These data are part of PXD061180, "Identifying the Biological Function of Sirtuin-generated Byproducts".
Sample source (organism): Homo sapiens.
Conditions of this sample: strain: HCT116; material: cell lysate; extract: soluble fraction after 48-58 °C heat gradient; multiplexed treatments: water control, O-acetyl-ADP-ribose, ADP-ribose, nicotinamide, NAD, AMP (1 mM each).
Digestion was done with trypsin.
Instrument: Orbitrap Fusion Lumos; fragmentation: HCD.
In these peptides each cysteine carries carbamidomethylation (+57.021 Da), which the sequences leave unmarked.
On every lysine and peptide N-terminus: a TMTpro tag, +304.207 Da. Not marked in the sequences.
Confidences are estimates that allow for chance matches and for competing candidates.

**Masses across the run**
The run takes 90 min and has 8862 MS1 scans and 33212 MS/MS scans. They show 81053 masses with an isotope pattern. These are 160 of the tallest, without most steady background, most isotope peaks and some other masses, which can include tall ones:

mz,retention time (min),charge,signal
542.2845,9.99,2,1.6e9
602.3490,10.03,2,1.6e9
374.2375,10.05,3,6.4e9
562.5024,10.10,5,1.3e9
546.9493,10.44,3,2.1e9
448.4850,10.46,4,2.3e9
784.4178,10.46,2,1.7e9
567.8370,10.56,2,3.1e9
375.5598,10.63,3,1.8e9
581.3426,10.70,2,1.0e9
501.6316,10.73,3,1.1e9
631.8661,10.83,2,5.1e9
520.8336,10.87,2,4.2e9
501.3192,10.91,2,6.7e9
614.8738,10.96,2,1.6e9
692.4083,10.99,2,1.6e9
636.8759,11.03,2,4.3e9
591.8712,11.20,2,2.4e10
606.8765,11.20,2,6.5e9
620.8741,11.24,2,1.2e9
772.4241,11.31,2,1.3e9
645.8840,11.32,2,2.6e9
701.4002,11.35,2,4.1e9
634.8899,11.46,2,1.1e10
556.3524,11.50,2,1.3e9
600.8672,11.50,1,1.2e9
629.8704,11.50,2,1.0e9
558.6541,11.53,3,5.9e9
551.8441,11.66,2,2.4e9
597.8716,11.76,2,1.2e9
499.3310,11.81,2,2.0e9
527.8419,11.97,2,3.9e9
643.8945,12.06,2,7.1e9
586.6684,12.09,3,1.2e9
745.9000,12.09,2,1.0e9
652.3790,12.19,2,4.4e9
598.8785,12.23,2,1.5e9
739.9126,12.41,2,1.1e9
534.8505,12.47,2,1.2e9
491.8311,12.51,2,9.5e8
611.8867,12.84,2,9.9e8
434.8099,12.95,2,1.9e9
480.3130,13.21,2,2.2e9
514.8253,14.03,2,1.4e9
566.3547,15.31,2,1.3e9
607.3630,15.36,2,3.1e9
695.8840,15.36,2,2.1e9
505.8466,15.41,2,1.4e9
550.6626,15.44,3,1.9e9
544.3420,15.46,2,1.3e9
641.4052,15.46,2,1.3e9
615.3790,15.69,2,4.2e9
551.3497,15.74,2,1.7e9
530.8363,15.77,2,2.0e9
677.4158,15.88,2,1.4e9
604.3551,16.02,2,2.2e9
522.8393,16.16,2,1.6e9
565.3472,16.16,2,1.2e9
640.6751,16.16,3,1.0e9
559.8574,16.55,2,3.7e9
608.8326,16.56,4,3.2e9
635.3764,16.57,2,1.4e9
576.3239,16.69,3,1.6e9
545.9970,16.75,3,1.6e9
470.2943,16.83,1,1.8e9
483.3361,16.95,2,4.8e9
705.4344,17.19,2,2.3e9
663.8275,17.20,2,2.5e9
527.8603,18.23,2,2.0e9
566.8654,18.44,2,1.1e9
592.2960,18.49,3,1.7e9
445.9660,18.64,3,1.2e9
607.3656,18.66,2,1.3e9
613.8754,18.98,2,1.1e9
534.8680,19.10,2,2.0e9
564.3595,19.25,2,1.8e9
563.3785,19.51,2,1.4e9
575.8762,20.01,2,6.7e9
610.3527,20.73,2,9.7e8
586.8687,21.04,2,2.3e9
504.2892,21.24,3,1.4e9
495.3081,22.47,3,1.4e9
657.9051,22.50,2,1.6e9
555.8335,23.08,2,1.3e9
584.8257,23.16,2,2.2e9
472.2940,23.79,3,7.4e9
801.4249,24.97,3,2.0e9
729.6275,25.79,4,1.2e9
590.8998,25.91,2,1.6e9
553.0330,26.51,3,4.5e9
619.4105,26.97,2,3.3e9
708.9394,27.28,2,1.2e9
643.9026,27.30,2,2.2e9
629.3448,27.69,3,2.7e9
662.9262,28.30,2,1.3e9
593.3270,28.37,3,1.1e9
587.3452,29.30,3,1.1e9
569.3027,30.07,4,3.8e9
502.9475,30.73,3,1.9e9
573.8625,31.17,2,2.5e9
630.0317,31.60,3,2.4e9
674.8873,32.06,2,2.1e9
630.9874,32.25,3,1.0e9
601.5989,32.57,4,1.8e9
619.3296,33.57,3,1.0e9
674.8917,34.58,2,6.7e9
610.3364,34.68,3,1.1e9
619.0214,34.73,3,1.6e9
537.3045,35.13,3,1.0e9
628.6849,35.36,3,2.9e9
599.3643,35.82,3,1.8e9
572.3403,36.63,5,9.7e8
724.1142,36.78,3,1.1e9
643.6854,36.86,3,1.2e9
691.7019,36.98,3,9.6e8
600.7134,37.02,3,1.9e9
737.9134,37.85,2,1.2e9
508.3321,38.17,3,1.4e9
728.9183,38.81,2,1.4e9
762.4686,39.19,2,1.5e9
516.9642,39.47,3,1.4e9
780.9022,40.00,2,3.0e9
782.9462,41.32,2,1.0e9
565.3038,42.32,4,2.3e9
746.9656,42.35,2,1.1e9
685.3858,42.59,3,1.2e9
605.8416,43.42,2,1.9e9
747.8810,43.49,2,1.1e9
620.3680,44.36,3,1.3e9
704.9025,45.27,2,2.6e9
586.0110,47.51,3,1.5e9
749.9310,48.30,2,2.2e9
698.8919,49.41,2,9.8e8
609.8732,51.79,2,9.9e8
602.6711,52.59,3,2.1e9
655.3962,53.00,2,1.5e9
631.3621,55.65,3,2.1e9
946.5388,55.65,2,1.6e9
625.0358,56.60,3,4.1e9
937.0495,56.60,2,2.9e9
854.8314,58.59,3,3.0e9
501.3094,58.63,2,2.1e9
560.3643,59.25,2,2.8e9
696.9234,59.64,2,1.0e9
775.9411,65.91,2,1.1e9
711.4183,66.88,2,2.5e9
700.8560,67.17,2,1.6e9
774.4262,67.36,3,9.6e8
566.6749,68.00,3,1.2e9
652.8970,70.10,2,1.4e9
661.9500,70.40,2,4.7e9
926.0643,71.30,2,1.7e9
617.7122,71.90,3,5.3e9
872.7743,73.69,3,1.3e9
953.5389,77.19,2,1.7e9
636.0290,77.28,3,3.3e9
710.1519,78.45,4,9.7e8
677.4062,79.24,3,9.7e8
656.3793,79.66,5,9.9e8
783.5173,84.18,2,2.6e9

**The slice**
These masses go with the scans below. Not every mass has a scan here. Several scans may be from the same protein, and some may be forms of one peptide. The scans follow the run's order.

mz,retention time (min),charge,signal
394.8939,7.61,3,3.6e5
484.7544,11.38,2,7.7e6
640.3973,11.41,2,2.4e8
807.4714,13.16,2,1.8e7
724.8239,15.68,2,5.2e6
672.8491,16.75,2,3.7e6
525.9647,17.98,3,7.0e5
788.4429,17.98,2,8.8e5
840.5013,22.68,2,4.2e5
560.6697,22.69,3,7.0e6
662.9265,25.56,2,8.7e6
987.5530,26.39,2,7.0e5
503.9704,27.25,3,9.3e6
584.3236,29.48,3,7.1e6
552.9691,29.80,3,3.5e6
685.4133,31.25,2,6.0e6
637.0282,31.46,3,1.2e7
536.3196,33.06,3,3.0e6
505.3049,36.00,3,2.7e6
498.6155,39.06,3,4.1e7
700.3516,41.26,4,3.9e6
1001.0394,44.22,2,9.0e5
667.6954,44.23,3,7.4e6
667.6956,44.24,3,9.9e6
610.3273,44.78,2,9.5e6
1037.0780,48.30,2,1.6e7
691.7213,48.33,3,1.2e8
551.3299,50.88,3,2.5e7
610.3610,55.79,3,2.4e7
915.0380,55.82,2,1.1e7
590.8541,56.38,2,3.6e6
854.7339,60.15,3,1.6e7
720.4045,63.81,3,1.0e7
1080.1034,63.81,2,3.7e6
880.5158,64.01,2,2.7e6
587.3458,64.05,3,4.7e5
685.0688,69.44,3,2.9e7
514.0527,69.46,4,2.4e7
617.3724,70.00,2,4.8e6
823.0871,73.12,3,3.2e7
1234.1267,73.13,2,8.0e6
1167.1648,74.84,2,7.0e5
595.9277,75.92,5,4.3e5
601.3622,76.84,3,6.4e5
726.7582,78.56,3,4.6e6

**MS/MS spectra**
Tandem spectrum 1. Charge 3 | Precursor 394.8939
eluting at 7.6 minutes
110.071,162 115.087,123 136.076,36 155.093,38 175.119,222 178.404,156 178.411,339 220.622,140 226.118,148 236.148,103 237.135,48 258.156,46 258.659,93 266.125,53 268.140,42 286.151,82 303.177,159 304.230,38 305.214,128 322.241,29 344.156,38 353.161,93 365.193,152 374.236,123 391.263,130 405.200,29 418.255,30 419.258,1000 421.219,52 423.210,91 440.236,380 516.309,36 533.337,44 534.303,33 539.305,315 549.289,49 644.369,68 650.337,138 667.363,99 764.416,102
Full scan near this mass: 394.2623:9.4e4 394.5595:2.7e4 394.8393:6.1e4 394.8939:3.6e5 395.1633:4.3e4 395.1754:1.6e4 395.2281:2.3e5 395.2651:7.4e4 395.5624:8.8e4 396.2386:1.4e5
Explained peaks: 175.119 (y1); 303.177 (y2); 440.236 (y3); 220.622 (y3^2); 539.305 (y4); 667.363 (y5); 764.416 (y6); 419.258 (b1); 516.309 (b2); 644.369 (b3); 286.151 (y2-17); 423.210 (y3-17); 650.337 (y5-17); 391.263 (a1); 226.118 (internal-PQ); 237.135 (internal-VH); 266.125 (internal-HQ); 365.193 (internal-QVH); 110.071 (immonium H); 305.214 (cleaved tag)
Potential peptides:
1) NPQVHQR [99%]
From: Platelet-activating factor acetylhydrolase 2, cytoplasmic (PAFAH2, Q99487)

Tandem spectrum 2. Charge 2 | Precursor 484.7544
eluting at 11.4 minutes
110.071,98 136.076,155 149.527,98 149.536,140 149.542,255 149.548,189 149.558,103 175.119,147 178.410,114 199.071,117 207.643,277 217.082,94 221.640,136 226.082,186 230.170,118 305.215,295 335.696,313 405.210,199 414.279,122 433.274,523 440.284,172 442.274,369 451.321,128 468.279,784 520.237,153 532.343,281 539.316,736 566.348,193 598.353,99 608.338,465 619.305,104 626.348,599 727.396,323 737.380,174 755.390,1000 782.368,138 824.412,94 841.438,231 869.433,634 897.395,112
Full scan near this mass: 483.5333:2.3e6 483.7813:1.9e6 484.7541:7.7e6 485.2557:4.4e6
Explained peaks: none
Potential peptides: not identified

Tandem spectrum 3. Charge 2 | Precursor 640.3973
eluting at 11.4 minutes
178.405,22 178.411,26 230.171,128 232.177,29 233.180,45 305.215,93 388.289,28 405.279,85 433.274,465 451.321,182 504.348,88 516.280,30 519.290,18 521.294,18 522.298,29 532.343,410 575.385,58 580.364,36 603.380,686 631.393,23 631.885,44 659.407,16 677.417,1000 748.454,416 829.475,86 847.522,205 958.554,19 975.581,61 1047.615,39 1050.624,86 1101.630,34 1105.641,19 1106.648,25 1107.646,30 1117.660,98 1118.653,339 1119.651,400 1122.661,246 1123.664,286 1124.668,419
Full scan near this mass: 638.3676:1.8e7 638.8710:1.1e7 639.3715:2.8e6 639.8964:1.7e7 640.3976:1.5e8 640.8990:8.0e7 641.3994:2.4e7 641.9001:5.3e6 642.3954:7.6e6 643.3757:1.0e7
Explained peaks: 451.321 (y1); 748.454 (y4); 847.522 (y5); 433.274 (b2); 532.343 (b3); 829.475 (b6); 405.279 (a2); 504.348 (a3); 631.393 (precursor-18^2); 631.885 (precursor-17^2); 305.215 (cleaved tag)
Potential peptides:
1) AGVPEAK [50%]
From: Solute carrier family 2, facilitated glucose transporter member 11 (SLC2A11, Q9BYW1), if the peptide is right

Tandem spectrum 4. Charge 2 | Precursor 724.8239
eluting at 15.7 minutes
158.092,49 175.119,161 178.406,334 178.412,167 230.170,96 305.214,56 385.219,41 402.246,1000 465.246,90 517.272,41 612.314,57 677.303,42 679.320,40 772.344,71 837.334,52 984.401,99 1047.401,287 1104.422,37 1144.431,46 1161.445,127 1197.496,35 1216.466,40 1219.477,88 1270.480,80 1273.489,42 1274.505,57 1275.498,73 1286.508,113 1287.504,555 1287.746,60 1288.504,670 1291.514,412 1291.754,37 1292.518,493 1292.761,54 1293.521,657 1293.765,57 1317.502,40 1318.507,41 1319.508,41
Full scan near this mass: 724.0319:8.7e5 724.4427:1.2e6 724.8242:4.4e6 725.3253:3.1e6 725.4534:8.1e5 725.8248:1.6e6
Explained peaks: 175.119 (y1); 402.246 (y4); 517.272 (y5); 677.303 (y6); 837.334 (y7); 984.401 (y8); 465.246 (b1); 612.314 (b2); 772.344 (b3); 1047.401 (b5); 1104.422 (b6); 1161.445 (b7); 158.092 (y1-17); 385.219 (y4-17); 305.214 (cleaved tag)
Potential peptides:
1) CFCCDGGLR [99%]
From: Baculoviral IAP repeat-containing protein 2 (BIRC2, Q13490) (or a close relative)

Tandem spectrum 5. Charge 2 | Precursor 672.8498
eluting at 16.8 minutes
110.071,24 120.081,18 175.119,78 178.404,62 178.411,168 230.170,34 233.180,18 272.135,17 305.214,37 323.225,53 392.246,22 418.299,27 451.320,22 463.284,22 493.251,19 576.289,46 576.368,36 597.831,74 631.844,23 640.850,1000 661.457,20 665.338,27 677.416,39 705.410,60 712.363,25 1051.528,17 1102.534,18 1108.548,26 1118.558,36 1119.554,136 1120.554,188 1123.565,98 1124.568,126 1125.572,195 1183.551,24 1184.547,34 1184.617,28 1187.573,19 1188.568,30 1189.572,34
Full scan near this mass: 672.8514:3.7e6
Explained peaks: 175.119 (y1); 493.251 (y4); 392.246 (b1); 463.284 (b2); 576.368 (b3); 705.410 (b4); 272.135 (y2-17); 576.289 (y5-64); 677.416 (a4); 640.850 (precursor-64^2); 120.081 (immonium F); 305.214 (cleaved tag)
Potential peptides:
1) SALEM[+15.9949]GFNR [90%]
From: Baculoviral IAP repeat-containing protein 2 (BIRC2, Q13490)

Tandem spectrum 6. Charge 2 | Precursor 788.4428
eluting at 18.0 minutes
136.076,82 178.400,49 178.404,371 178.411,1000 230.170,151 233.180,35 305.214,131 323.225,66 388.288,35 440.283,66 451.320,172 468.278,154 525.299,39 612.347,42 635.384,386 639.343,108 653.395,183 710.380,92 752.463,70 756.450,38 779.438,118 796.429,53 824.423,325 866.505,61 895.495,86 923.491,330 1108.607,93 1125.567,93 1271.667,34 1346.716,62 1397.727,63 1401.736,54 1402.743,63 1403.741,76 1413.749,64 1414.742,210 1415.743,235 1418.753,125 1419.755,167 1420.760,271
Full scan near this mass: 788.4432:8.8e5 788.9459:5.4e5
Explained peaks: 451.320 (y1); 653.395 (y2); 752.463 (y3); 866.505 (y4); 1108.607 (y7); 468.278 (b1); 525.299 (b2); 639.343 (b3); 710.380 (b4); 824.423 (b5); 923.491 (b6); 1125.567 (b7); 635.384 (y2-18); 440.283 (a1); 796.429 (a5); 895.495 (a6); 779.438 (precursor-18^2); 136.076 (immonium Y); 305.214 (cleaved tag)
Potential peptides:
1) YGNANVW[+15.9949]K [90%]
From: Serine/threonine-protein phosphatase 2A catalytic subunit alpha isoform (PPP2CA, P67775) (or a close relative)

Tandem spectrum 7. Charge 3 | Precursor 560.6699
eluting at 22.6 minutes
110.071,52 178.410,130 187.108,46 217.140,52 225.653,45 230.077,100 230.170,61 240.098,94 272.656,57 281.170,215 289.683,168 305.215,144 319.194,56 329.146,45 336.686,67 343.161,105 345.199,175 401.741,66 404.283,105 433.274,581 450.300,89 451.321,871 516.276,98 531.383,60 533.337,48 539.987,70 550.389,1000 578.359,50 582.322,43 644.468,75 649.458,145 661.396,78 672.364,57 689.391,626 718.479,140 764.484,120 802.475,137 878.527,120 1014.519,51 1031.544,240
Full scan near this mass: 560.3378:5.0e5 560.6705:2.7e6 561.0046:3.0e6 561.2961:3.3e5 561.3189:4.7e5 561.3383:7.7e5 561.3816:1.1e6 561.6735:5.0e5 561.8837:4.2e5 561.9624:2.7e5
Explained peaks: 451.321 (y1); 550.389 (y2); 649.458 (y3); 764.484 (y4); 878.527 (y5); 433.274 (b1); 689.391 (b3); 802.475 (b4); 1031.544 (b6); 672.364 (b3-17); 1014.519 (b6-17); 533.337 (a2); 661.396 (a3); 230.077 (internal-ND); 329.146 (internal-NDV); 343.161 (internal-LND); 305.215 (cleaved tag)
Potential peptides:
1) QQQLNDVVK [99%]
From: Coilin (COIL, P38432)

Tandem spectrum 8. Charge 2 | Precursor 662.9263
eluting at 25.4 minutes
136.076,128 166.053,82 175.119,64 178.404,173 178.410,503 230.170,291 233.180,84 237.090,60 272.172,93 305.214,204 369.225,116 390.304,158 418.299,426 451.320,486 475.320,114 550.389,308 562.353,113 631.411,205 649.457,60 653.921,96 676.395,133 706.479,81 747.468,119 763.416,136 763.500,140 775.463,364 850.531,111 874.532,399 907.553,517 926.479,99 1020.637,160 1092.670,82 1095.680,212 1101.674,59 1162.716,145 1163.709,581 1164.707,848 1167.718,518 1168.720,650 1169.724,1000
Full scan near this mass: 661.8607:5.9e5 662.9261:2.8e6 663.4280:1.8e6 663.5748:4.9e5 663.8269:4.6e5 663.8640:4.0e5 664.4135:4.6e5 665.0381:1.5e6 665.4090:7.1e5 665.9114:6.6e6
Explained peaks: 451.320 (y1); 550.389 (y2); 649.457 (y3); 706.479 (y4); 763.500 (y5); 850.531 (y6); 907.553 (y7); 418.299 (b1); 475.320 (b2); 562.353 (b3); 676.395 (b5); 775.463 (b6); 874.532 (b7); 390.304 (a1); 747.468 (a6); 653.921 (precursor-18^2); 305.214 (cleaved tag)
Potential peptides:
1) LGSGGVVK [99%]
From: Deubiquitinating protein VCPIP1 (VCPIP1, Q96JH7)

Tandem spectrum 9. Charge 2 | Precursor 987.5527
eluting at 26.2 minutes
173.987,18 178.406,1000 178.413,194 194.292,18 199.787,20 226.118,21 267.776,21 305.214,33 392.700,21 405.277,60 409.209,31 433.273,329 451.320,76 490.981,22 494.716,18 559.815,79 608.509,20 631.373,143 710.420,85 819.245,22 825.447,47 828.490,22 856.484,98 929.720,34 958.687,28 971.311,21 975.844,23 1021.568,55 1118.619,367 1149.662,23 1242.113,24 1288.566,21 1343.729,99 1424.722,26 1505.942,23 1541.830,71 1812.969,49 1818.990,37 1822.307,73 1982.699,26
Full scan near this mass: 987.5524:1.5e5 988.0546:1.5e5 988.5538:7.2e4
Explained peaks: 451.320 (y1); 710.420 (y3); 825.447 (y4); 1021.568 (y6); 1118.619 (y7); 559.815 (y7^2); 1343.729 (y9); 1541.830 (y11); 433.273 (b1); 631.373 (b3); 856.484 (b5); 1149.662 (b8); 1424.722 (b10); 405.277 (a1); 828.490 (a5); 226.118 (internal-PQ); 409.209 (internal-PPVD); 305.214 (cleaved tag)
Potential peptides:
1) QPTPQPPVDCVK [99%]
From: Loricrin (LORICRIN, P23490)

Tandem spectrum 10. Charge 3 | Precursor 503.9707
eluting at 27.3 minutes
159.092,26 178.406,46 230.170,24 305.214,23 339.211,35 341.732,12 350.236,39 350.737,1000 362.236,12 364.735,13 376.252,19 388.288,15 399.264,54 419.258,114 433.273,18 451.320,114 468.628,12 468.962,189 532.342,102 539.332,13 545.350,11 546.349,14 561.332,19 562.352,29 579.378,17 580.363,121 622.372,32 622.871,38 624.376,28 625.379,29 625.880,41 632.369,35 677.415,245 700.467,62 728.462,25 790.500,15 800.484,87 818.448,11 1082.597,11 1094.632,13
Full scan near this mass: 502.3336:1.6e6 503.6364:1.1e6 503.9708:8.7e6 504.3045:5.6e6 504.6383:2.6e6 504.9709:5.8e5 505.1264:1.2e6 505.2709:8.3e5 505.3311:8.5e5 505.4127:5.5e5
Explained peaks: 451.320 (y1); 579.378 (y2); 433.273 (b1); 561.332 (b2); 632.369 (b3); 818.448 (b4); 562.352 (y2-17); 159.092 (immonium W); 305.214 (cleaved tag)
Potential peptides:
1) QQAWIQK [90%]
From: Cell growth-regulating nucleolar protein (LYAR, Q9NX58)

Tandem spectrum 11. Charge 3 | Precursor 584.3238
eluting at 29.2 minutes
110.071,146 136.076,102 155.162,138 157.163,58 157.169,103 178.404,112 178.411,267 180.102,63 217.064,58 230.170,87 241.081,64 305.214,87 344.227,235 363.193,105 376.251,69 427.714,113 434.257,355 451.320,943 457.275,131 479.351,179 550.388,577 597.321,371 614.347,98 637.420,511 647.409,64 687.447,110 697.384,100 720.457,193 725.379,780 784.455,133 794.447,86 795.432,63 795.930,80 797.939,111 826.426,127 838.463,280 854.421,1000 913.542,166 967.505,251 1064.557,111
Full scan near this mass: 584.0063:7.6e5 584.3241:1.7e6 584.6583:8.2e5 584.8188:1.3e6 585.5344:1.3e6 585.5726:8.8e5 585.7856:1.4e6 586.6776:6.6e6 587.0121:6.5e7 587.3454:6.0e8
Explained peaks: 451.320 (y1); 550.388 (y2); 637.420 (y3); 784.455 (y4); 434.257 (b1); 597.321 (b2); 725.379 (b3); 854.421 (b4); 967.505 (b5); 720.457 (y4-64); 697.384 (a3); 826.426 (a4); 136.076 (immonium Y); 305.214 (cleaved tag)
Potential peptides:
1) EYQELM[+15.9949]SVK [99%]
From: Keratin, type II cytoskeletal 7 (KRT7, P08729) (or a close relative)

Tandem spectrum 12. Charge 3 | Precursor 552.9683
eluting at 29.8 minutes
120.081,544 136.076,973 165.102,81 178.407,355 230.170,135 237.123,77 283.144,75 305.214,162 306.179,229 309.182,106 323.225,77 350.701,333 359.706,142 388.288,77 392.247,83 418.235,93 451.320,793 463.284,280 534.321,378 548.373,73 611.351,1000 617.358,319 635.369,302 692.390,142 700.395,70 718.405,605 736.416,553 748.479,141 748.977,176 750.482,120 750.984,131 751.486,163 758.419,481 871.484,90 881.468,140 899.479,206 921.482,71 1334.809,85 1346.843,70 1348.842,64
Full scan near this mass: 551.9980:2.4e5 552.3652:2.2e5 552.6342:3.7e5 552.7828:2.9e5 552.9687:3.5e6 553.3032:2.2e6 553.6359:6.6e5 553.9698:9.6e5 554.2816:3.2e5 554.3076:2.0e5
Explained peaks: 451.320 (y1); 611.351 (y2); 306.179 (y2^2); 758.419 (y3); 921.482 (y4); 392.247 (b1); 463.284 (b2); 534.321 (b3); 635.369 (b4); 736.416 (b5); 899.479 (b6); 617.358 (b4-18); 718.405 (b5-18); 881.468 (b6-18); 871.484 (a6); 120.081 (immonium F); 136.076 (immonium Y); 305.214 (cleaved tag)
Potential peptides:
1) SAATTYFCK [99%]
From: Platelet-activating factor acetylhydrolase 2, cytoplasmic (PAFAH2, Q99487)

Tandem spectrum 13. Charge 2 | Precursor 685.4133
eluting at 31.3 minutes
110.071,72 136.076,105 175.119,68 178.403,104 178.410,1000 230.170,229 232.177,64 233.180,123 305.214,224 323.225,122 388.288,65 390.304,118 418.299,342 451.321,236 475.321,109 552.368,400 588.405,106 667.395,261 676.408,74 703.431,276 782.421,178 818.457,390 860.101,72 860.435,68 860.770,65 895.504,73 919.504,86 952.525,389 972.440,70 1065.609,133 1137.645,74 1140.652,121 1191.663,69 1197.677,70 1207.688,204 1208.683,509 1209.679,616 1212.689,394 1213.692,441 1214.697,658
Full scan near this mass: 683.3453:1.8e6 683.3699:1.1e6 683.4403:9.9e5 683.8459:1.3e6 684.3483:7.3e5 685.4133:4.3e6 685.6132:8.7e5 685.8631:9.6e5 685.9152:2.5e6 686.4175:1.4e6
Explained peaks: 451.321 (y1); 667.395 (y3); 782.421 (y4); 895.504 (y5); 952.525 (y6); 418.299 (b1); 475.321 (b2); 588.405 (b3); 703.431 (b4); 919.504 (b6); 390.304 (a1); 676.408 (precursor-18^2); 305.214 (cleaved tag)
Potential peptides:
1) LGLDESK [98%]
From: Probable methyltransferase-like protein 25 (METTL25, Q8N6Q8)

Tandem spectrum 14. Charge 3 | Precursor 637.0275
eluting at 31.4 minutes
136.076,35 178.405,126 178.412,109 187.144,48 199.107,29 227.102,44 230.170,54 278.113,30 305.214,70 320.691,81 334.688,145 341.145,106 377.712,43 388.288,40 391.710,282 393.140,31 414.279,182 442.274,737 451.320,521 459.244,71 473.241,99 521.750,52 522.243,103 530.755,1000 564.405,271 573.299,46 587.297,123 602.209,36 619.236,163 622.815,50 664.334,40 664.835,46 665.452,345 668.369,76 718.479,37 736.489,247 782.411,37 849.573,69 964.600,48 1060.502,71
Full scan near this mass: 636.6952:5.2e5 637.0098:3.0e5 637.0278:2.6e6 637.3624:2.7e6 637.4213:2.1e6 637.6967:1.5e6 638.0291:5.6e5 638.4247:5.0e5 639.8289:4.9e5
Explained peaks: 451.320 (y1); 564.405 (y2); 665.452 (y3); 736.489 (y4); 849.573 (y5); 964.600 (y6); 442.274 (b1); 668.369 (b3); 334.688 (b3^2); 782.411 (b4); 391.710 (b4^2); 473.241 (b5^2); 1060.502 (b6); 530.755 (b6^2); 587.297 (b7^2); 622.815 (b8^2); 718.479 (y4-18); 521.750 (b6-18^2); 522.243 (b6-17^2); 664.334 (b9-18^2); 414.279 (a1); 199.107 (internal-PE-28); 227.102 (internal-PE); 278.113 (internal-NY); 341.145 (internal-PEN); 393.140 (internal-NYD); 619.236 (internal-PENYD); 136.076 (immonium Y); 305.214 (cleaved tag); 664.835 (b9-18^2 M+1)
Potential peptides:
1) HPENYDLATLK [99%]
From: General transcription factor II-I (GTF2I, P78347) (or a close relative)

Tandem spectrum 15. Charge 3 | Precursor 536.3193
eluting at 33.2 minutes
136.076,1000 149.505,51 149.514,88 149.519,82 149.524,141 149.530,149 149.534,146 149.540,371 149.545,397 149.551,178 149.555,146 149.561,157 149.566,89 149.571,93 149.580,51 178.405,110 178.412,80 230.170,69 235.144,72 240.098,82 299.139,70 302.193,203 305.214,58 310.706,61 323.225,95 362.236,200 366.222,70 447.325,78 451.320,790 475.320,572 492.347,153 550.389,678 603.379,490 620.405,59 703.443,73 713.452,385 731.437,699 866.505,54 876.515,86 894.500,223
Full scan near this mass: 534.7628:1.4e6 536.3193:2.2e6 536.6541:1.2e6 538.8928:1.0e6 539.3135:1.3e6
Explained peaks: 451.320 (y1); 550.389 (y2); 713.452 (y3); 876.515 (y4); 362.236 (b1); 475.320 (b2); 603.379 (b3); 731.437 (b4); 894.500 (b5); 447.325 (a2); 703.443 (a4); 866.505 (a5); 136.076 (immonium Y); 305.214 (cleaved tag)
Potential peptides:
1) GLQQYYVK [99%]
From: ATP-dependent RNA helicase DDX39A (DDX39A, O00148) (or a close relative)

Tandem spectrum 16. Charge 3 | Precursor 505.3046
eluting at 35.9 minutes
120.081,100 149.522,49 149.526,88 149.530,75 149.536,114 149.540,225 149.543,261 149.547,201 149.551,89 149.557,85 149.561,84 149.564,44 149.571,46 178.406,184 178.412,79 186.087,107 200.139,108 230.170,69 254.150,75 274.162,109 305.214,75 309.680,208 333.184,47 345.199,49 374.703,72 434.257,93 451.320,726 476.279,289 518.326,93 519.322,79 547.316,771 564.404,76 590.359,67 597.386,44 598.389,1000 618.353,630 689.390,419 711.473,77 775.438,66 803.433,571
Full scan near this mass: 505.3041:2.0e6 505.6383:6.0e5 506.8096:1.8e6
Explained peaks: 451.320 (y1); 598.389 (y2); 711.473 (y3); 476.279 (b2); 547.316 (b3); 618.353 (b4); 689.390 (b5); 803.433 (b6); 519.322 (a3); 590.359 (a4); 775.438 (a6); 186.087 (internal-NA); 120.081 (immonium F); 305.214 (cleaved tag)
Potential peptides:
1) GNAAANIFK [99%]
From: Baculoviral IAP repeat-containing protein 2 (BIRC2, Q13490)

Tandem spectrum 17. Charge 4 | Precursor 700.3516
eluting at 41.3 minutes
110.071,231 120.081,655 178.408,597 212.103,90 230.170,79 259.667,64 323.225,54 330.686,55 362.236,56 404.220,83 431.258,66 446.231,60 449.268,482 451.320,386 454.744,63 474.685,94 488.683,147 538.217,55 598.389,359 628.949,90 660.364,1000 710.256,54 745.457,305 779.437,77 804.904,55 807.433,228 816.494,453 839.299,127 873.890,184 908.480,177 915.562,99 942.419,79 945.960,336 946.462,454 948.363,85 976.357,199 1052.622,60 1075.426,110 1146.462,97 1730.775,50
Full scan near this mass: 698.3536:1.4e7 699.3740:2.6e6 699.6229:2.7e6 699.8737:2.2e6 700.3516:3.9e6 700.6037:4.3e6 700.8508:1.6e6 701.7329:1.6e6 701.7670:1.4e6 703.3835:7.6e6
Explained peaks: 451.320 (y1); 598.389 (y2); 745.457 (y3); 816.494 (y4); 915.562 (y5); 1052.622 (y6); 945.960 (y13^2); 362.236 (b1); 449.268 (b2); 660.364 (b4); 807.433 (b5); 908.480 (b6); 873.890 (b13^2); 942.419 (b14^2); 431.258 (b2-18); 779.437 (a5); 212.103 (internal-PN); 710.256 (internal-PGEHCE); 110.071 (immonium H); 120.081 (immonium F); 946.462 (y13^2 M+1)
Potential peptides:
1) GSPNFTPGEHCEEHVAFFK [99%]
From: Regulator of MON1-CCZ1 complex (RMC1, Q96DM3)

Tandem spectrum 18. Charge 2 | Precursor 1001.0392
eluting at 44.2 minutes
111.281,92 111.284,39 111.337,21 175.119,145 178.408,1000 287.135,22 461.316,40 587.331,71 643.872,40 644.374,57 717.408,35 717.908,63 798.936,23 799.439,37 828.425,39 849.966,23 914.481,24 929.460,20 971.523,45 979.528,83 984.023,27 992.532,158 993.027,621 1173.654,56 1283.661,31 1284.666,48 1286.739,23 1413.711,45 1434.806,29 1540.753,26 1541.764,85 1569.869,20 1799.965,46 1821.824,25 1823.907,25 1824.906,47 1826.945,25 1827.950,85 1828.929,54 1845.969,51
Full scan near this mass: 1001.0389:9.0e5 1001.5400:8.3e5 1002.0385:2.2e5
Explained peaks: 175.119 (y1); 828.425 (y6); 1283.661 (y10); 1540.753 (y12); 461.316 (b1); 1173.654 (b7); 587.331 (b7^2); 1286.739 (b8); 643.872 (b8^2); 717.408 (b9^2); 798.936 (b10^2); 1826.945 (b12); 287.135 (y2-17); 992.532 (precursor-17^2); 644.374 (b8^2 M+1); 799.439 (b10^2 M+1); 1284.666 (y10 M+1)
Potential peptides:
1) RQEVINELFYTER [99%]
From: Rho guanine nucleotide exchange factor 12 (ARHGEF12, Q9NZN5)

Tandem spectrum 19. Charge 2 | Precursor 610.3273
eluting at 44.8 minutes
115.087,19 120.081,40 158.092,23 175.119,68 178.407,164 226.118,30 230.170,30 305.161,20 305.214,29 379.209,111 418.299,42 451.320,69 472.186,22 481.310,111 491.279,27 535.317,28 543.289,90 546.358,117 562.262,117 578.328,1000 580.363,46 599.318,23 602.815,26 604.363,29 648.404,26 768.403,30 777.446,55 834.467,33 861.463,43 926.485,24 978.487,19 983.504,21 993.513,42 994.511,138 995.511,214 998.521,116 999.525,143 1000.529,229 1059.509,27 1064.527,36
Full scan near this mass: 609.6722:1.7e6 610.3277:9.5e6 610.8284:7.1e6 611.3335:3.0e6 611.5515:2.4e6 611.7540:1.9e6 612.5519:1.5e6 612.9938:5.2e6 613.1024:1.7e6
Explained peaks: 175.119 (y1); 379.209 (y3); 768.403 (y6); 599.318 (b2); 158.092 (y1-17); 305.161 (y2-17); 535.317 (b2-64); 648.404 (b3-64); 777.446 (b4-64); 834.467 (b5-64); 578.328 (precursor-64^2); 120.081 (immonium F); 305.214 (cleaved tag)
Potential peptides:
1) M[+15.9949]FLEGFR [90%]
From: Brefeldin A-inhibited guanine nucleotide-exchange protein 1 (ARFGEF1, Q9Y6D6)

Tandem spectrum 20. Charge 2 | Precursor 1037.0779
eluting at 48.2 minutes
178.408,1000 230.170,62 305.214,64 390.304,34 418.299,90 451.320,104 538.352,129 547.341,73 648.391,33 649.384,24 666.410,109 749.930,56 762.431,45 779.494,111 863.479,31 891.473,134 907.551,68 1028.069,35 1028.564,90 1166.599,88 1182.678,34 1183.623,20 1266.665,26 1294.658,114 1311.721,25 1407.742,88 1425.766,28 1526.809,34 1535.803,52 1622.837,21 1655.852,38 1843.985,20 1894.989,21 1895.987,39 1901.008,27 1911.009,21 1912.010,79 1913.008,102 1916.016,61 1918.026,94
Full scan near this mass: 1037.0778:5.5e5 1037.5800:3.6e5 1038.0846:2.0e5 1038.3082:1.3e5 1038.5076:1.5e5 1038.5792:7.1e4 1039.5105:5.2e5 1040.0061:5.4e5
Explained peaks: 451.320 (y1); 538.352 (y2); 666.410 (y3); 779.494 (y4); 907.551 (y5); 1182.678 (y7); 1311.721 (y8); 1425.766 (y9); 1526.809 (y10); 1655.852 (y11); 418.299 (b1); 547.341 (b2); 648.391 (b3); 762.431 (b4); 891.473 (b5); 1166.599 (b7); 1294.658 (b8); 1407.742 (b9); 1535.803 (b10); 1622.837 (b11); 649.384 (y3-17); 390.304 (a1); 863.479 (a5); 1266.665 (a8); 1028.069 (precursor-18^2); 1028.564 (precursor-17^2); 305.214 (cleaved tag)
Potential peptides:
1) LETNEFQQLQSK [99%]
From: Isoform 4 of Inhibitor of nuclear factor kappa-B kinase-interacting protein (IKBIP, Q70UQ0-4) (or a close relative)

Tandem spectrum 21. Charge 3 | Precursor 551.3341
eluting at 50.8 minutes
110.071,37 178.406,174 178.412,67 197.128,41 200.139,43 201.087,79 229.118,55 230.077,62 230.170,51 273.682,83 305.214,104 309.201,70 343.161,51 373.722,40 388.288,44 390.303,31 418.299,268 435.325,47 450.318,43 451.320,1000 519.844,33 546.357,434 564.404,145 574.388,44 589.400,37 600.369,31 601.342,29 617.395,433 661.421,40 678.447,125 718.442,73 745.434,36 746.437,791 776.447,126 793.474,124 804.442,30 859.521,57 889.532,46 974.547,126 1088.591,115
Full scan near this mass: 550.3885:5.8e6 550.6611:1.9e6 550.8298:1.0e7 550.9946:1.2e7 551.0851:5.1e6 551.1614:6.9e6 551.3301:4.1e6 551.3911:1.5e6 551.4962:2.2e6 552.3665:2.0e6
Explained peaks: 451.320 (y1); 564.404 (y2); 678.447 (y3); 793.474 (y4); 418.299 (b1); 546.357 (b2); 617.395 (b3); 746.437 (b4); 859.521 (b5); 974.547 (b6); 1088.591 (b7); 661.421 (y3-17); 776.447 (y4-17); 889.532 (y5-17); 600.369 (b3-17); 390.303 (a1); 589.400 (a3); 718.442 (a4); 201.087 (internal-AE); 229.118 (internal-ID); 230.077 (internal-DN); 343.161 (internal-IDN); 305.214 (cleaved tag)
Potential peptides:
1) LQAEIDNIK [99%]
From: Keratin, type II cytoskeletal 7 (KRT7, P08729) (or a close relative)

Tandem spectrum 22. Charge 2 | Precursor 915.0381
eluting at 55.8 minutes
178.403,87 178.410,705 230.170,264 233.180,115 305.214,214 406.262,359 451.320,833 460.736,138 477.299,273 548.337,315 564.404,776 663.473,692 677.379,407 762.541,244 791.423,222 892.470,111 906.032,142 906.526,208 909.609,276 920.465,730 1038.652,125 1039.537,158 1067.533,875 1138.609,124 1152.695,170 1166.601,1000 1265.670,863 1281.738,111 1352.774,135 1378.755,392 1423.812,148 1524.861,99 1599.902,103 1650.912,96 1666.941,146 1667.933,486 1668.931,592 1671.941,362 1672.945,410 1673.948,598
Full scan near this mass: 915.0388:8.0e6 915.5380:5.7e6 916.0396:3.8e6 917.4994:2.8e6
Explained peaks: 451.320 (y1); 564.404 (y2); 663.473 (y3); 762.541 (y4); 909.609 (y5); 1038.652 (y6); 1152.695 (y7); 1281.738 (y8); 1352.774 (y9); 1423.812 (y10); 406.262 (b1); 477.299 (b2); 548.337 (b3); 677.379 (b4); 791.423 (b5); 920.465 (b6); 1067.533 (b7); 1166.601 (b8); 1265.670 (b9); 1378.755 (b10); 892.470 (a6); 1039.537 (a7); 1138.609 (a8); 906.032 (precursor-18^2); 906.526 (precursor-17^2); 305.214 (cleaved tag)
Potential peptides:
1) TAAENEFVVLK [99%]
From: Keratin, type II cytoskeletal 7 (KRT7, P08729) (or a close relative)

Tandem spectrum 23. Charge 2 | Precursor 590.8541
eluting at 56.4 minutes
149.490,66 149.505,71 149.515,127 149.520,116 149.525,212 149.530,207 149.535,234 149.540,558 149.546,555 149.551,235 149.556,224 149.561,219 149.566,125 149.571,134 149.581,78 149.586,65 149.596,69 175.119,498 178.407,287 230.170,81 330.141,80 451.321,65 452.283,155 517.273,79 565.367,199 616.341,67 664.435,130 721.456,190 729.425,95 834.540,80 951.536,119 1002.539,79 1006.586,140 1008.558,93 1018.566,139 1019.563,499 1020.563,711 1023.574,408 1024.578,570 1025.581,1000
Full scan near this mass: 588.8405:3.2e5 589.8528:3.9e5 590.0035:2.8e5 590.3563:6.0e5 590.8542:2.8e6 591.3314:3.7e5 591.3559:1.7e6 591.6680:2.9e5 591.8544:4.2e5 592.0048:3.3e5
Explained peaks: 175.119 (y1); 517.273 (y5); 616.341 (y6); 729.425 (y7); 452.283 (b1); 565.367 (b2); 664.435 (b3); 721.456 (b4); 834.540 (b5); 1006.586 (b7); 330.141 (y3-17)
Potential peptides:
1) FLVGLGDR [99%]
From: DnaJ homolog subfamily C member 14 (DNAJC14, Q6Y2X3)

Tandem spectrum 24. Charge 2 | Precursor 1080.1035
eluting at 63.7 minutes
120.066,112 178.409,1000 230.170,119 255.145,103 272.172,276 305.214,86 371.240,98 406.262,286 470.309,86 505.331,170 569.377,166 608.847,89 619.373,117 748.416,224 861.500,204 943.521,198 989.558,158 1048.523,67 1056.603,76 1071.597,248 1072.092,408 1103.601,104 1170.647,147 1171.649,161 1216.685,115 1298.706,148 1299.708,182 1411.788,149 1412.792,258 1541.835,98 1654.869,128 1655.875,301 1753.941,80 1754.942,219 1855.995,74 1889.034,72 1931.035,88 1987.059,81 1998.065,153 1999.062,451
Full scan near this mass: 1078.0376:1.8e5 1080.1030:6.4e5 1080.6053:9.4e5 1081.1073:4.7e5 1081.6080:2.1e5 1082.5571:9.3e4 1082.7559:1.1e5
Explained peaks: 272.172 (y2); 371.240 (y3); 470.309 (y4); 569.377 (y5); 943.521 (y9); 1056.603 (y10); 1170.647 (y11); 1298.706 (y12); 1411.788 (y13); 1654.869 (y15); 1753.941 (y16); 406.262 (b1); 505.331 (b2); 619.373 (b3); 748.416 (b4); 861.500 (b5); 989.558 (b6); 1103.601 (b7); 1216.685 (b8); 255.145 (y2-17); 1071.597 (precursor-17^2); 305.214 (cleaved tag); 1072.092 (precursor-17^2 M+1); 1171.649 (y11 M+1); 1299.708 (y12 M+1)
Potential peptides:
1) TVNELQNLSSAEVVVPR [99%]
From: Insulin-like growth factor 2 mRNA-binding protein 3 (IGF2BP3, O00425)

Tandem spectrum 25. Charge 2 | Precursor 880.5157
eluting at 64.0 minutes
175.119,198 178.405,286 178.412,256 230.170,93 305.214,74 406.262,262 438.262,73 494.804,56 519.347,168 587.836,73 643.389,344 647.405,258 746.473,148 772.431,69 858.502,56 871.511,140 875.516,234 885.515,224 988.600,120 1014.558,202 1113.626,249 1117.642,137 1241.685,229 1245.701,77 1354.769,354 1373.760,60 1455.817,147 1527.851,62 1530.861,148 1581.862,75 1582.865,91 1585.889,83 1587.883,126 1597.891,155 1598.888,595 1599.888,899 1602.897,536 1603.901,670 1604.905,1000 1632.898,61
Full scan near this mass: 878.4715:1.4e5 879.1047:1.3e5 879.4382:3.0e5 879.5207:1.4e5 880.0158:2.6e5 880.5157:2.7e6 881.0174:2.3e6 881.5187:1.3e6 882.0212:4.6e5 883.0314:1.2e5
Explained peaks: 175.119 (y1); 643.389 (y6); 772.431 (y7); 885.515 (y8); 1014.558 (y9); 1113.626 (y10); 1241.685 (y11); 1354.769 (y12); 406.262 (b1); 519.347 (b2); 647.405 (b3); 746.473 (b4); 875.516 (b5); 988.600 (b6); 1117.642 (b7); 1245.701 (b9); 1373.760 (b10); 871.511 (precursor-18^2); 305.214 (cleaved tag)
Potential peptides:
1) TLQVELEGAQVLR [99%]
From: Myomegalin (PDE4DIP, Q5VU43)

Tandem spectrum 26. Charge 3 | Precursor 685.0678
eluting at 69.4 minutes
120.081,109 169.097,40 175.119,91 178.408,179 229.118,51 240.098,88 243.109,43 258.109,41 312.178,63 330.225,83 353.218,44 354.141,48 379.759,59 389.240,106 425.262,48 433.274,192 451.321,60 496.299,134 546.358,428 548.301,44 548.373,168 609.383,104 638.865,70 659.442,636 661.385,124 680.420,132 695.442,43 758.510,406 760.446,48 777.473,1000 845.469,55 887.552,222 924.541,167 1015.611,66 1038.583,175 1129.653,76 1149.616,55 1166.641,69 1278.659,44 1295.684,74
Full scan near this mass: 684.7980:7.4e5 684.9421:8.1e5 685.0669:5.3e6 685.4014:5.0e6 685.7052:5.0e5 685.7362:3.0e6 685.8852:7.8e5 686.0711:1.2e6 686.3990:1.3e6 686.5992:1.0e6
Explained peaks: 175.119 (y1); 312.178 (y2); 425.262 (y3); 496.299 (y4); 609.383 (y5); 680.420 (y6); 777.473 (y7); 389.240 (y7^2); 924.541 (y8); 1038.583 (y9); 1166.641 (y10); 1295.684 (y11); 433.274 (b1); 546.358 (b2); 659.442 (b3); 758.510 (b4); 887.552 (b5); 1015.611 (b6); 1129.653 (b7); 760.446 (y7-17); 1149.616 (y10-17); 1278.659 (y11-17); 169.097 (internal-PA); 229.118 (internal-VE); 240.098 (internal-EQ-18); 243.109 (internal-QN); 258.109 (internal-EQ); 353.218 (internal-PAIA); 120.081 (immonium F)
Potential peptides:
1) QLLVEQNFPAIAIHR [99%]
From: ATP-dependent RNA helicase DDX39A (DDX39A, O00148) (or a close relative)

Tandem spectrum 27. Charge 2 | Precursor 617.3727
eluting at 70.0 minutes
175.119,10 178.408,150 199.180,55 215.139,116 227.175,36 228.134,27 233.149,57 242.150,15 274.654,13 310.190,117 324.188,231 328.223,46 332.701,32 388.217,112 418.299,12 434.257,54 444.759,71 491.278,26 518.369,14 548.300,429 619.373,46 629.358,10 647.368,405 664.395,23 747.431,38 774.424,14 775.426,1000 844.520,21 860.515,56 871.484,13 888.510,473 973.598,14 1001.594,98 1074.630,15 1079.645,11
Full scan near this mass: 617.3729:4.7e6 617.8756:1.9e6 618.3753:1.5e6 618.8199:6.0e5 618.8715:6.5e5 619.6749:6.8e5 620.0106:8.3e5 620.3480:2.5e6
Explained peaks: 233.149 (y2); 434.257 (b1); 491.278 (b2); 548.300 (b3); 647.368 (b4); 775.426 (b5); 888.510 (b6); 1001.594 (b7); 215.139 (y2-18); 328.223 (y3-18); 629.358 (b4-18); 871.484 (b6-17); 619.373 (a4); 747.431 (a5); 860.515 (a6); 973.598 (a7); 199.180 (internal-LL-28); 227.175 (internal-LL); 228.134 (internal-VQ); 242.150 (internal-QL)
Potential peptides:
1) EGGVQLLLT [99%]
From: Septin-7 (SEPTIN7, Q16181)

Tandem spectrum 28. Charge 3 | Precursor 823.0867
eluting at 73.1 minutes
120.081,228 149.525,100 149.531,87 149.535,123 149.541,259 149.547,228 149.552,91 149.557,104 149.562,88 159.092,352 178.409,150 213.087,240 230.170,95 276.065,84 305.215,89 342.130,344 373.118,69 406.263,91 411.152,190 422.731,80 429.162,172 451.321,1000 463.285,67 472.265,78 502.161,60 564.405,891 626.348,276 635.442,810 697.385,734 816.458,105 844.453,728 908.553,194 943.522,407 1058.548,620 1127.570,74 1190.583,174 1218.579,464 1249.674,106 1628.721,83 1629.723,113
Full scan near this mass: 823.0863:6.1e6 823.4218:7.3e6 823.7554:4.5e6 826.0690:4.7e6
Explained peaks: 451.321 (y1); 564.405 (y2); 635.442 (y3); 908.553 (y5); 1249.674 (y8); 406.263 (b1); 463.285 (b2); 626.348 (b3); 697.385 (b4); 844.453 (b5); 943.522 (b6); 1058.548 (b7); 1218.579 (b8); 1628.721 (b12-18); 816.458 (a5); 1190.583 (a8); 213.087 (internal-PD); 276.065 (internal-DC); 342.130 (internal-PDE); 373.118 (internal-DCP); 429.162 (internal-PDES); 502.161 (internal-CPDE); 120.081 (immonium F); 159.092 (immonium W); 305.215 (cleaved tag); 1629.723 (b12-18 M+1)
Potential peptides:
1) TGYAFVDCPDESWALK [99%]
From: Insulin-like growth factor 2 mRNA-binding protein 3 (IGF2BP3, O00425)

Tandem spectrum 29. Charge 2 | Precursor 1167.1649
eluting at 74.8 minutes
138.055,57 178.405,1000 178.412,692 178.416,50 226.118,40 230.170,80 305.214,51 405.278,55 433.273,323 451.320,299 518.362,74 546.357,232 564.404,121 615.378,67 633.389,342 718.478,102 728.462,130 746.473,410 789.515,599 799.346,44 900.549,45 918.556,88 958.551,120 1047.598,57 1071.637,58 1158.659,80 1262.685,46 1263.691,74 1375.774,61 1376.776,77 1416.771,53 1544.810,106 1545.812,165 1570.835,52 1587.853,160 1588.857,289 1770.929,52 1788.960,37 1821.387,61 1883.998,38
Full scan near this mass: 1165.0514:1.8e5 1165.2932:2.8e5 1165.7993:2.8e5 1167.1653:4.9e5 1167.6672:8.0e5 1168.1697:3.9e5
Explained peaks: 451.320 (y1); 564.404 (y2); 789.515 (y4); 918.556 (y5); 1047.598 (y6); 1262.685 (y8); 1375.774 (y9); 1587.853 (y11); 433.273 (b1); 546.357 (b2); 633.389 (b3); 746.473 (b4); 958.551 (b6); 1071.637 (b7); 1158.659 (b8); 1544.810 (b11); 900.549 (y5-18); 1570.835 (y11-17); 1770.929 (y13-17); 615.378 (b3-18); 728.462 (b4-18); 405.278 (a1); 518.362 (a2); 718.478 (a4); 226.118 (internal-PQ); 305.214 (cleaved tag); 1376.776 (y9 M+1); 1545.812 (b11 M+1); 1588.857 (y11 M+1)
Potential peptides:
1) QISLPDLSQEEPQLK [99%]
From: Mitochondrial fission regulator 1 (MTFR1, Q15390)

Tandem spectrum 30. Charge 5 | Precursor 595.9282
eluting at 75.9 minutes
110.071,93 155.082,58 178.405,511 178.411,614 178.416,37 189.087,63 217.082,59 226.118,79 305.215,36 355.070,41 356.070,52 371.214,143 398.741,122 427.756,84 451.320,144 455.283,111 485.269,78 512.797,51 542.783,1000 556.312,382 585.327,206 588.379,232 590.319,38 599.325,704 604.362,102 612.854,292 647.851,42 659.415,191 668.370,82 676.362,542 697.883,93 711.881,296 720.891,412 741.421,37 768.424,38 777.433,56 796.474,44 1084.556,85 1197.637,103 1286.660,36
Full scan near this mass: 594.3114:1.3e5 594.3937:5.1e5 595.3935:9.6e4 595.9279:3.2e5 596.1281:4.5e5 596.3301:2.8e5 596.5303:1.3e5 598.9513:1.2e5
Explained peaks: 451.320 (y1); 588.379 (y2); 659.415 (y3); 796.474 (y4); 398.741 (y4^2); 455.283 (y5^2); 512.797 (y6^2); 556.312 (y7^2); 612.854 (y8^2); 720.891 (y10^2); 777.433 (y11^2); 604.362 (b3); 741.421 (b4); 371.214 (b4^2); 427.756 (b5^2); 485.269 (b6^2); 1084.556 (b7); 542.783 (b7^2); 1197.637 (b8); 599.325 (b8^2); 647.851 (b9^2); 676.362 (b10^2); 711.881 (b11^2); 768.424 (b12^2); 668.370 (y9-18^2); 590.319 (b8-18^2); 155.082 (internal-PG); 189.087 (internal-SE-28); 217.082 (internal-SE); 226.118 (internal-PGA); 110.071 (immonium H); 305.215 (cleaved tag)
Potential peptides:
1) AVEHLDDLPGALSELSDLHAHK [99%]
From: Hemoglobin subunit alpha (HBA, P01966, Bos taurus) (or a close relative), a common contaminant

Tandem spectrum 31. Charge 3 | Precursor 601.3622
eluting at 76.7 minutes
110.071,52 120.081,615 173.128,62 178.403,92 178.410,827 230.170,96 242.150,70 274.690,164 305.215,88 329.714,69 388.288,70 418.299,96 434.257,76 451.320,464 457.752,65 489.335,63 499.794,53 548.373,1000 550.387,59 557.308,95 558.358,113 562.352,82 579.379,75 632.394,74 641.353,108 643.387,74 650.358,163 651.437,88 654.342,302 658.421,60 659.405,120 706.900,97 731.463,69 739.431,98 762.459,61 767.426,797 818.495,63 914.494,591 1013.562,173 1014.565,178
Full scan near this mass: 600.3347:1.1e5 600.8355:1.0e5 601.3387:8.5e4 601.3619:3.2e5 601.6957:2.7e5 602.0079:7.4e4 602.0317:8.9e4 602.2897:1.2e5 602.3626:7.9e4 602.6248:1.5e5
Explained peaks: 451.320 (y1); 548.373 (y2); 274.690 (y2^2); 434.257 (b1); 654.342 (b3); 767.426 (b4); 914.494 (b5); 1013.562 (b6); 658.421 (y3-18); 659.405 (y3-17); 739.431 (a4); 242.150 (internal-LQ); 120.081 (immonium F); 305.215 (cleaved tag); 1014.565 (b6 M+1)
Potential peptides:
1) EYGIFVLQPK [99%]
From: Telomerase protein component 1 (TEP1, Q99973)

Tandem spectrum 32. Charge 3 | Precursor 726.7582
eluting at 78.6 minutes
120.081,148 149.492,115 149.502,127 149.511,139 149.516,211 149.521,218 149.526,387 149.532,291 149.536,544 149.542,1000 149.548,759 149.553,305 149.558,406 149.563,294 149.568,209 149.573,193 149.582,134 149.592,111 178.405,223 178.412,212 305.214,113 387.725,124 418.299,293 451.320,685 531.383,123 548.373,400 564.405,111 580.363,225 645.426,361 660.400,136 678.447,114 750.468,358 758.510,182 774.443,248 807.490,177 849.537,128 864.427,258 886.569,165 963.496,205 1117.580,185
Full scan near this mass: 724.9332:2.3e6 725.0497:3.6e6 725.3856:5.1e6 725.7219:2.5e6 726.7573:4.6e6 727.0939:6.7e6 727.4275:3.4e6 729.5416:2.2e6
Explained peaks: 451.320 (y1); 580.363 (y2); 750.468 (y4); 849.537 (y5); 418.299 (b1); 660.400 (b3); 774.443 (b4); 1117.580 (b7); 305.214 (cleaved tag)
Potential peptides:
1) LNQNLN[+0.9840]DVLVGLEK [95%]
From: Myc box-dependent-interacting protein 1 (BIN1, O00499)

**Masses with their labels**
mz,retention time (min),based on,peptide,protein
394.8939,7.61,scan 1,NPQVHQR,PAFAH2
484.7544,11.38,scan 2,no label,-
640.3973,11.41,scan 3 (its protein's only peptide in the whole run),AGVPEAK (uncertain),"SLC2A11, if the peptide is right (rests on one peptide)"
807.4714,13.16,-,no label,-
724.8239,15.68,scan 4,CFCCDGGLR,BIRC2 (or a close relative)
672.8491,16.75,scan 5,SALEM[+15.9949]GFNR,BIRC2
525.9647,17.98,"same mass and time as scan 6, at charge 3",YGNANVW[+15.9949]K,PPP2CA (or a close relative)
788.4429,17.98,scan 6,YGNANVW[+15.9949]K,PPP2CA (or a close relative)
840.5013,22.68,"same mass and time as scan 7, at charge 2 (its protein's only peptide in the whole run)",QQQLNDVVK,COIL (rests on one peptide)
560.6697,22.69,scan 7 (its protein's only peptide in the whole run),QQQLNDVVK,COIL (rests on one peptide)
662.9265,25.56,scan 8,LGSGGVVK,VCPIP1
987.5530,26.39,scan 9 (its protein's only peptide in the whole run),QPTPQPPVDCVK,LORICRIN (rests on one peptide)
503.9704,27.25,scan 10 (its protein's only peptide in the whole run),QQAWIQK,LYAR (rests on one peptide)
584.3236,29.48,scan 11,EYQELM[+15.9949]SVK,KRT7 (or a close relative)
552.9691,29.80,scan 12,SAATTYFCK,PAFAH2
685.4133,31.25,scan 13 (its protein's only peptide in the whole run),LGLDESK,METTL25 (rests on one peptide)
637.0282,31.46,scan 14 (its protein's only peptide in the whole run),HPENYDLATLK,GTF2I (or a close relative) (rests on one peptide)
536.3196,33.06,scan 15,GLQQYYVK,DDX39A (or a close relative)
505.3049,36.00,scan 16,GNAAANIFK,BIRC2
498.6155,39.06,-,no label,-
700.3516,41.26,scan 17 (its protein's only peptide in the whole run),GSPNFTPGEHCEEHVAFFK,RMC1 (rests on one peptide)
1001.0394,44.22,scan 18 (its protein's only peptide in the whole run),RQEVINELFYTER,ARHGEF12 (rests on one peptide)
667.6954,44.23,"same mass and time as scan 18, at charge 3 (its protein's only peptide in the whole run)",RQEVINELFYTER,ARHGEF12 (rests on one peptide)
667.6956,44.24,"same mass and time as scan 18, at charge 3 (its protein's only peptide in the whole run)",RQEVINELFYTER,ARHGEF12 (rests on one peptide)
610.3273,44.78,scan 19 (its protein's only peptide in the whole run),M[+15.9949]FLEGFR,ARFGEF1 (rests on one peptide)
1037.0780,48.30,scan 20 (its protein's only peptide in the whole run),LETNEFQQLQSK,IKBIP (or a close relative) (rests on one peptide)
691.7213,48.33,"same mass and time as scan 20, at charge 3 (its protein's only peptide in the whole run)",LETNEFQQLQSK,IKBIP (or a close relative) (rests on one peptide)
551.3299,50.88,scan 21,LQAEIDNIK,KRT7 (or a close relative)
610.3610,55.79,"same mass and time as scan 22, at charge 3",TAAENEFVVLK,KRT7 (or a close relative)
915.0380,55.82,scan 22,TAAENEFVVLK,KRT7 (or a close relative)
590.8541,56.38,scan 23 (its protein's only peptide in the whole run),FLVGLGDR,DNAJC14 (rests on one peptide)
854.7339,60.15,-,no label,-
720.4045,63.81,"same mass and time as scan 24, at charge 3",TVNELQNLSSAEVVVPR,IGF2BP3
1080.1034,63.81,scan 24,TVNELQNLSSAEVVVPR,IGF2BP3
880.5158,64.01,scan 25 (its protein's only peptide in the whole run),TLQVELEGAQVLR,PDE4DIP (rests on one peptide)
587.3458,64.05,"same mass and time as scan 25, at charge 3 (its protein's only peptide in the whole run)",TLQVELEGAQVLR,PDE4DIP (rests on one peptide)
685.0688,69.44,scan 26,QLLVEQNFPAIAIHR,DDX39A (or a close relative)
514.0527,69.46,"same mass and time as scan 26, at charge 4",QLLVEQNFPAIAIHR,DDX39A (or a close relative)
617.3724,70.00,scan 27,EGGVQLLLT,SEPTIN7
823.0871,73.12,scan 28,TGYAFVDCPDESWALK,IGF2BP3
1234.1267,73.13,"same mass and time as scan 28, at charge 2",TGYAFVDCPDESWALK,IGF2BP3
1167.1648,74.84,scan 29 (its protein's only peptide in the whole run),QISLPDLSQEEPQLK,MTFR1 (rests on one peptide)
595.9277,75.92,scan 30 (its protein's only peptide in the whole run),AVEHLDDLPGALSELSDLHAHK,"HBA of Bos taurus (or a close relative), a contaminant (rests on one peptide)"
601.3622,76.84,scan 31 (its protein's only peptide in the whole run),EYGIFVLQPK,TEP1 (rests on one peptide)
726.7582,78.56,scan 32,LNQNLN[+0.9840]DVLVGLEK,BIN1

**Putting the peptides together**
- Scans 1 and 12: 2 peptides of Platelet-activating factor acetylhydrolase 2, cytoplasmic (PAFAH2, Q99487). These scans cover residues 140-148 and 182-188 of its 392 residues.
- Scans 4, 5 and 16: 3 peptides of Baculoviral IAP repeat-containing protein 2 (BIRC2, Q13490). These scans cover residues 306-314, 398-406 and 517-525 of its 618 residues. 1 of the peptides could also come from a close relative.
- Scans 11, 21 and 22: 3 peptides of Keratin, type II cytoskeletal 7 (KRT7, P08729). These scans cover residues 188-198, 318-326 and 374-382 of its 469 residues. 2 of the peptides could also come from a close relative.
- Scans 15 and 26: 2 peptides of ATP-dependent RNA helicase DDX39A (DDX39A, O00148). These scans cover residues 260-267 and 304-318 of its 427 residues. Each could also come from a close relative.
- Scans 24 and 28: 2 peptides of Insulin-like growth factor 2 mRNA-binding protein 3 (IGF2BP3, O00425). These scans cover residues 37-52 and 509-525 of its 579 residues.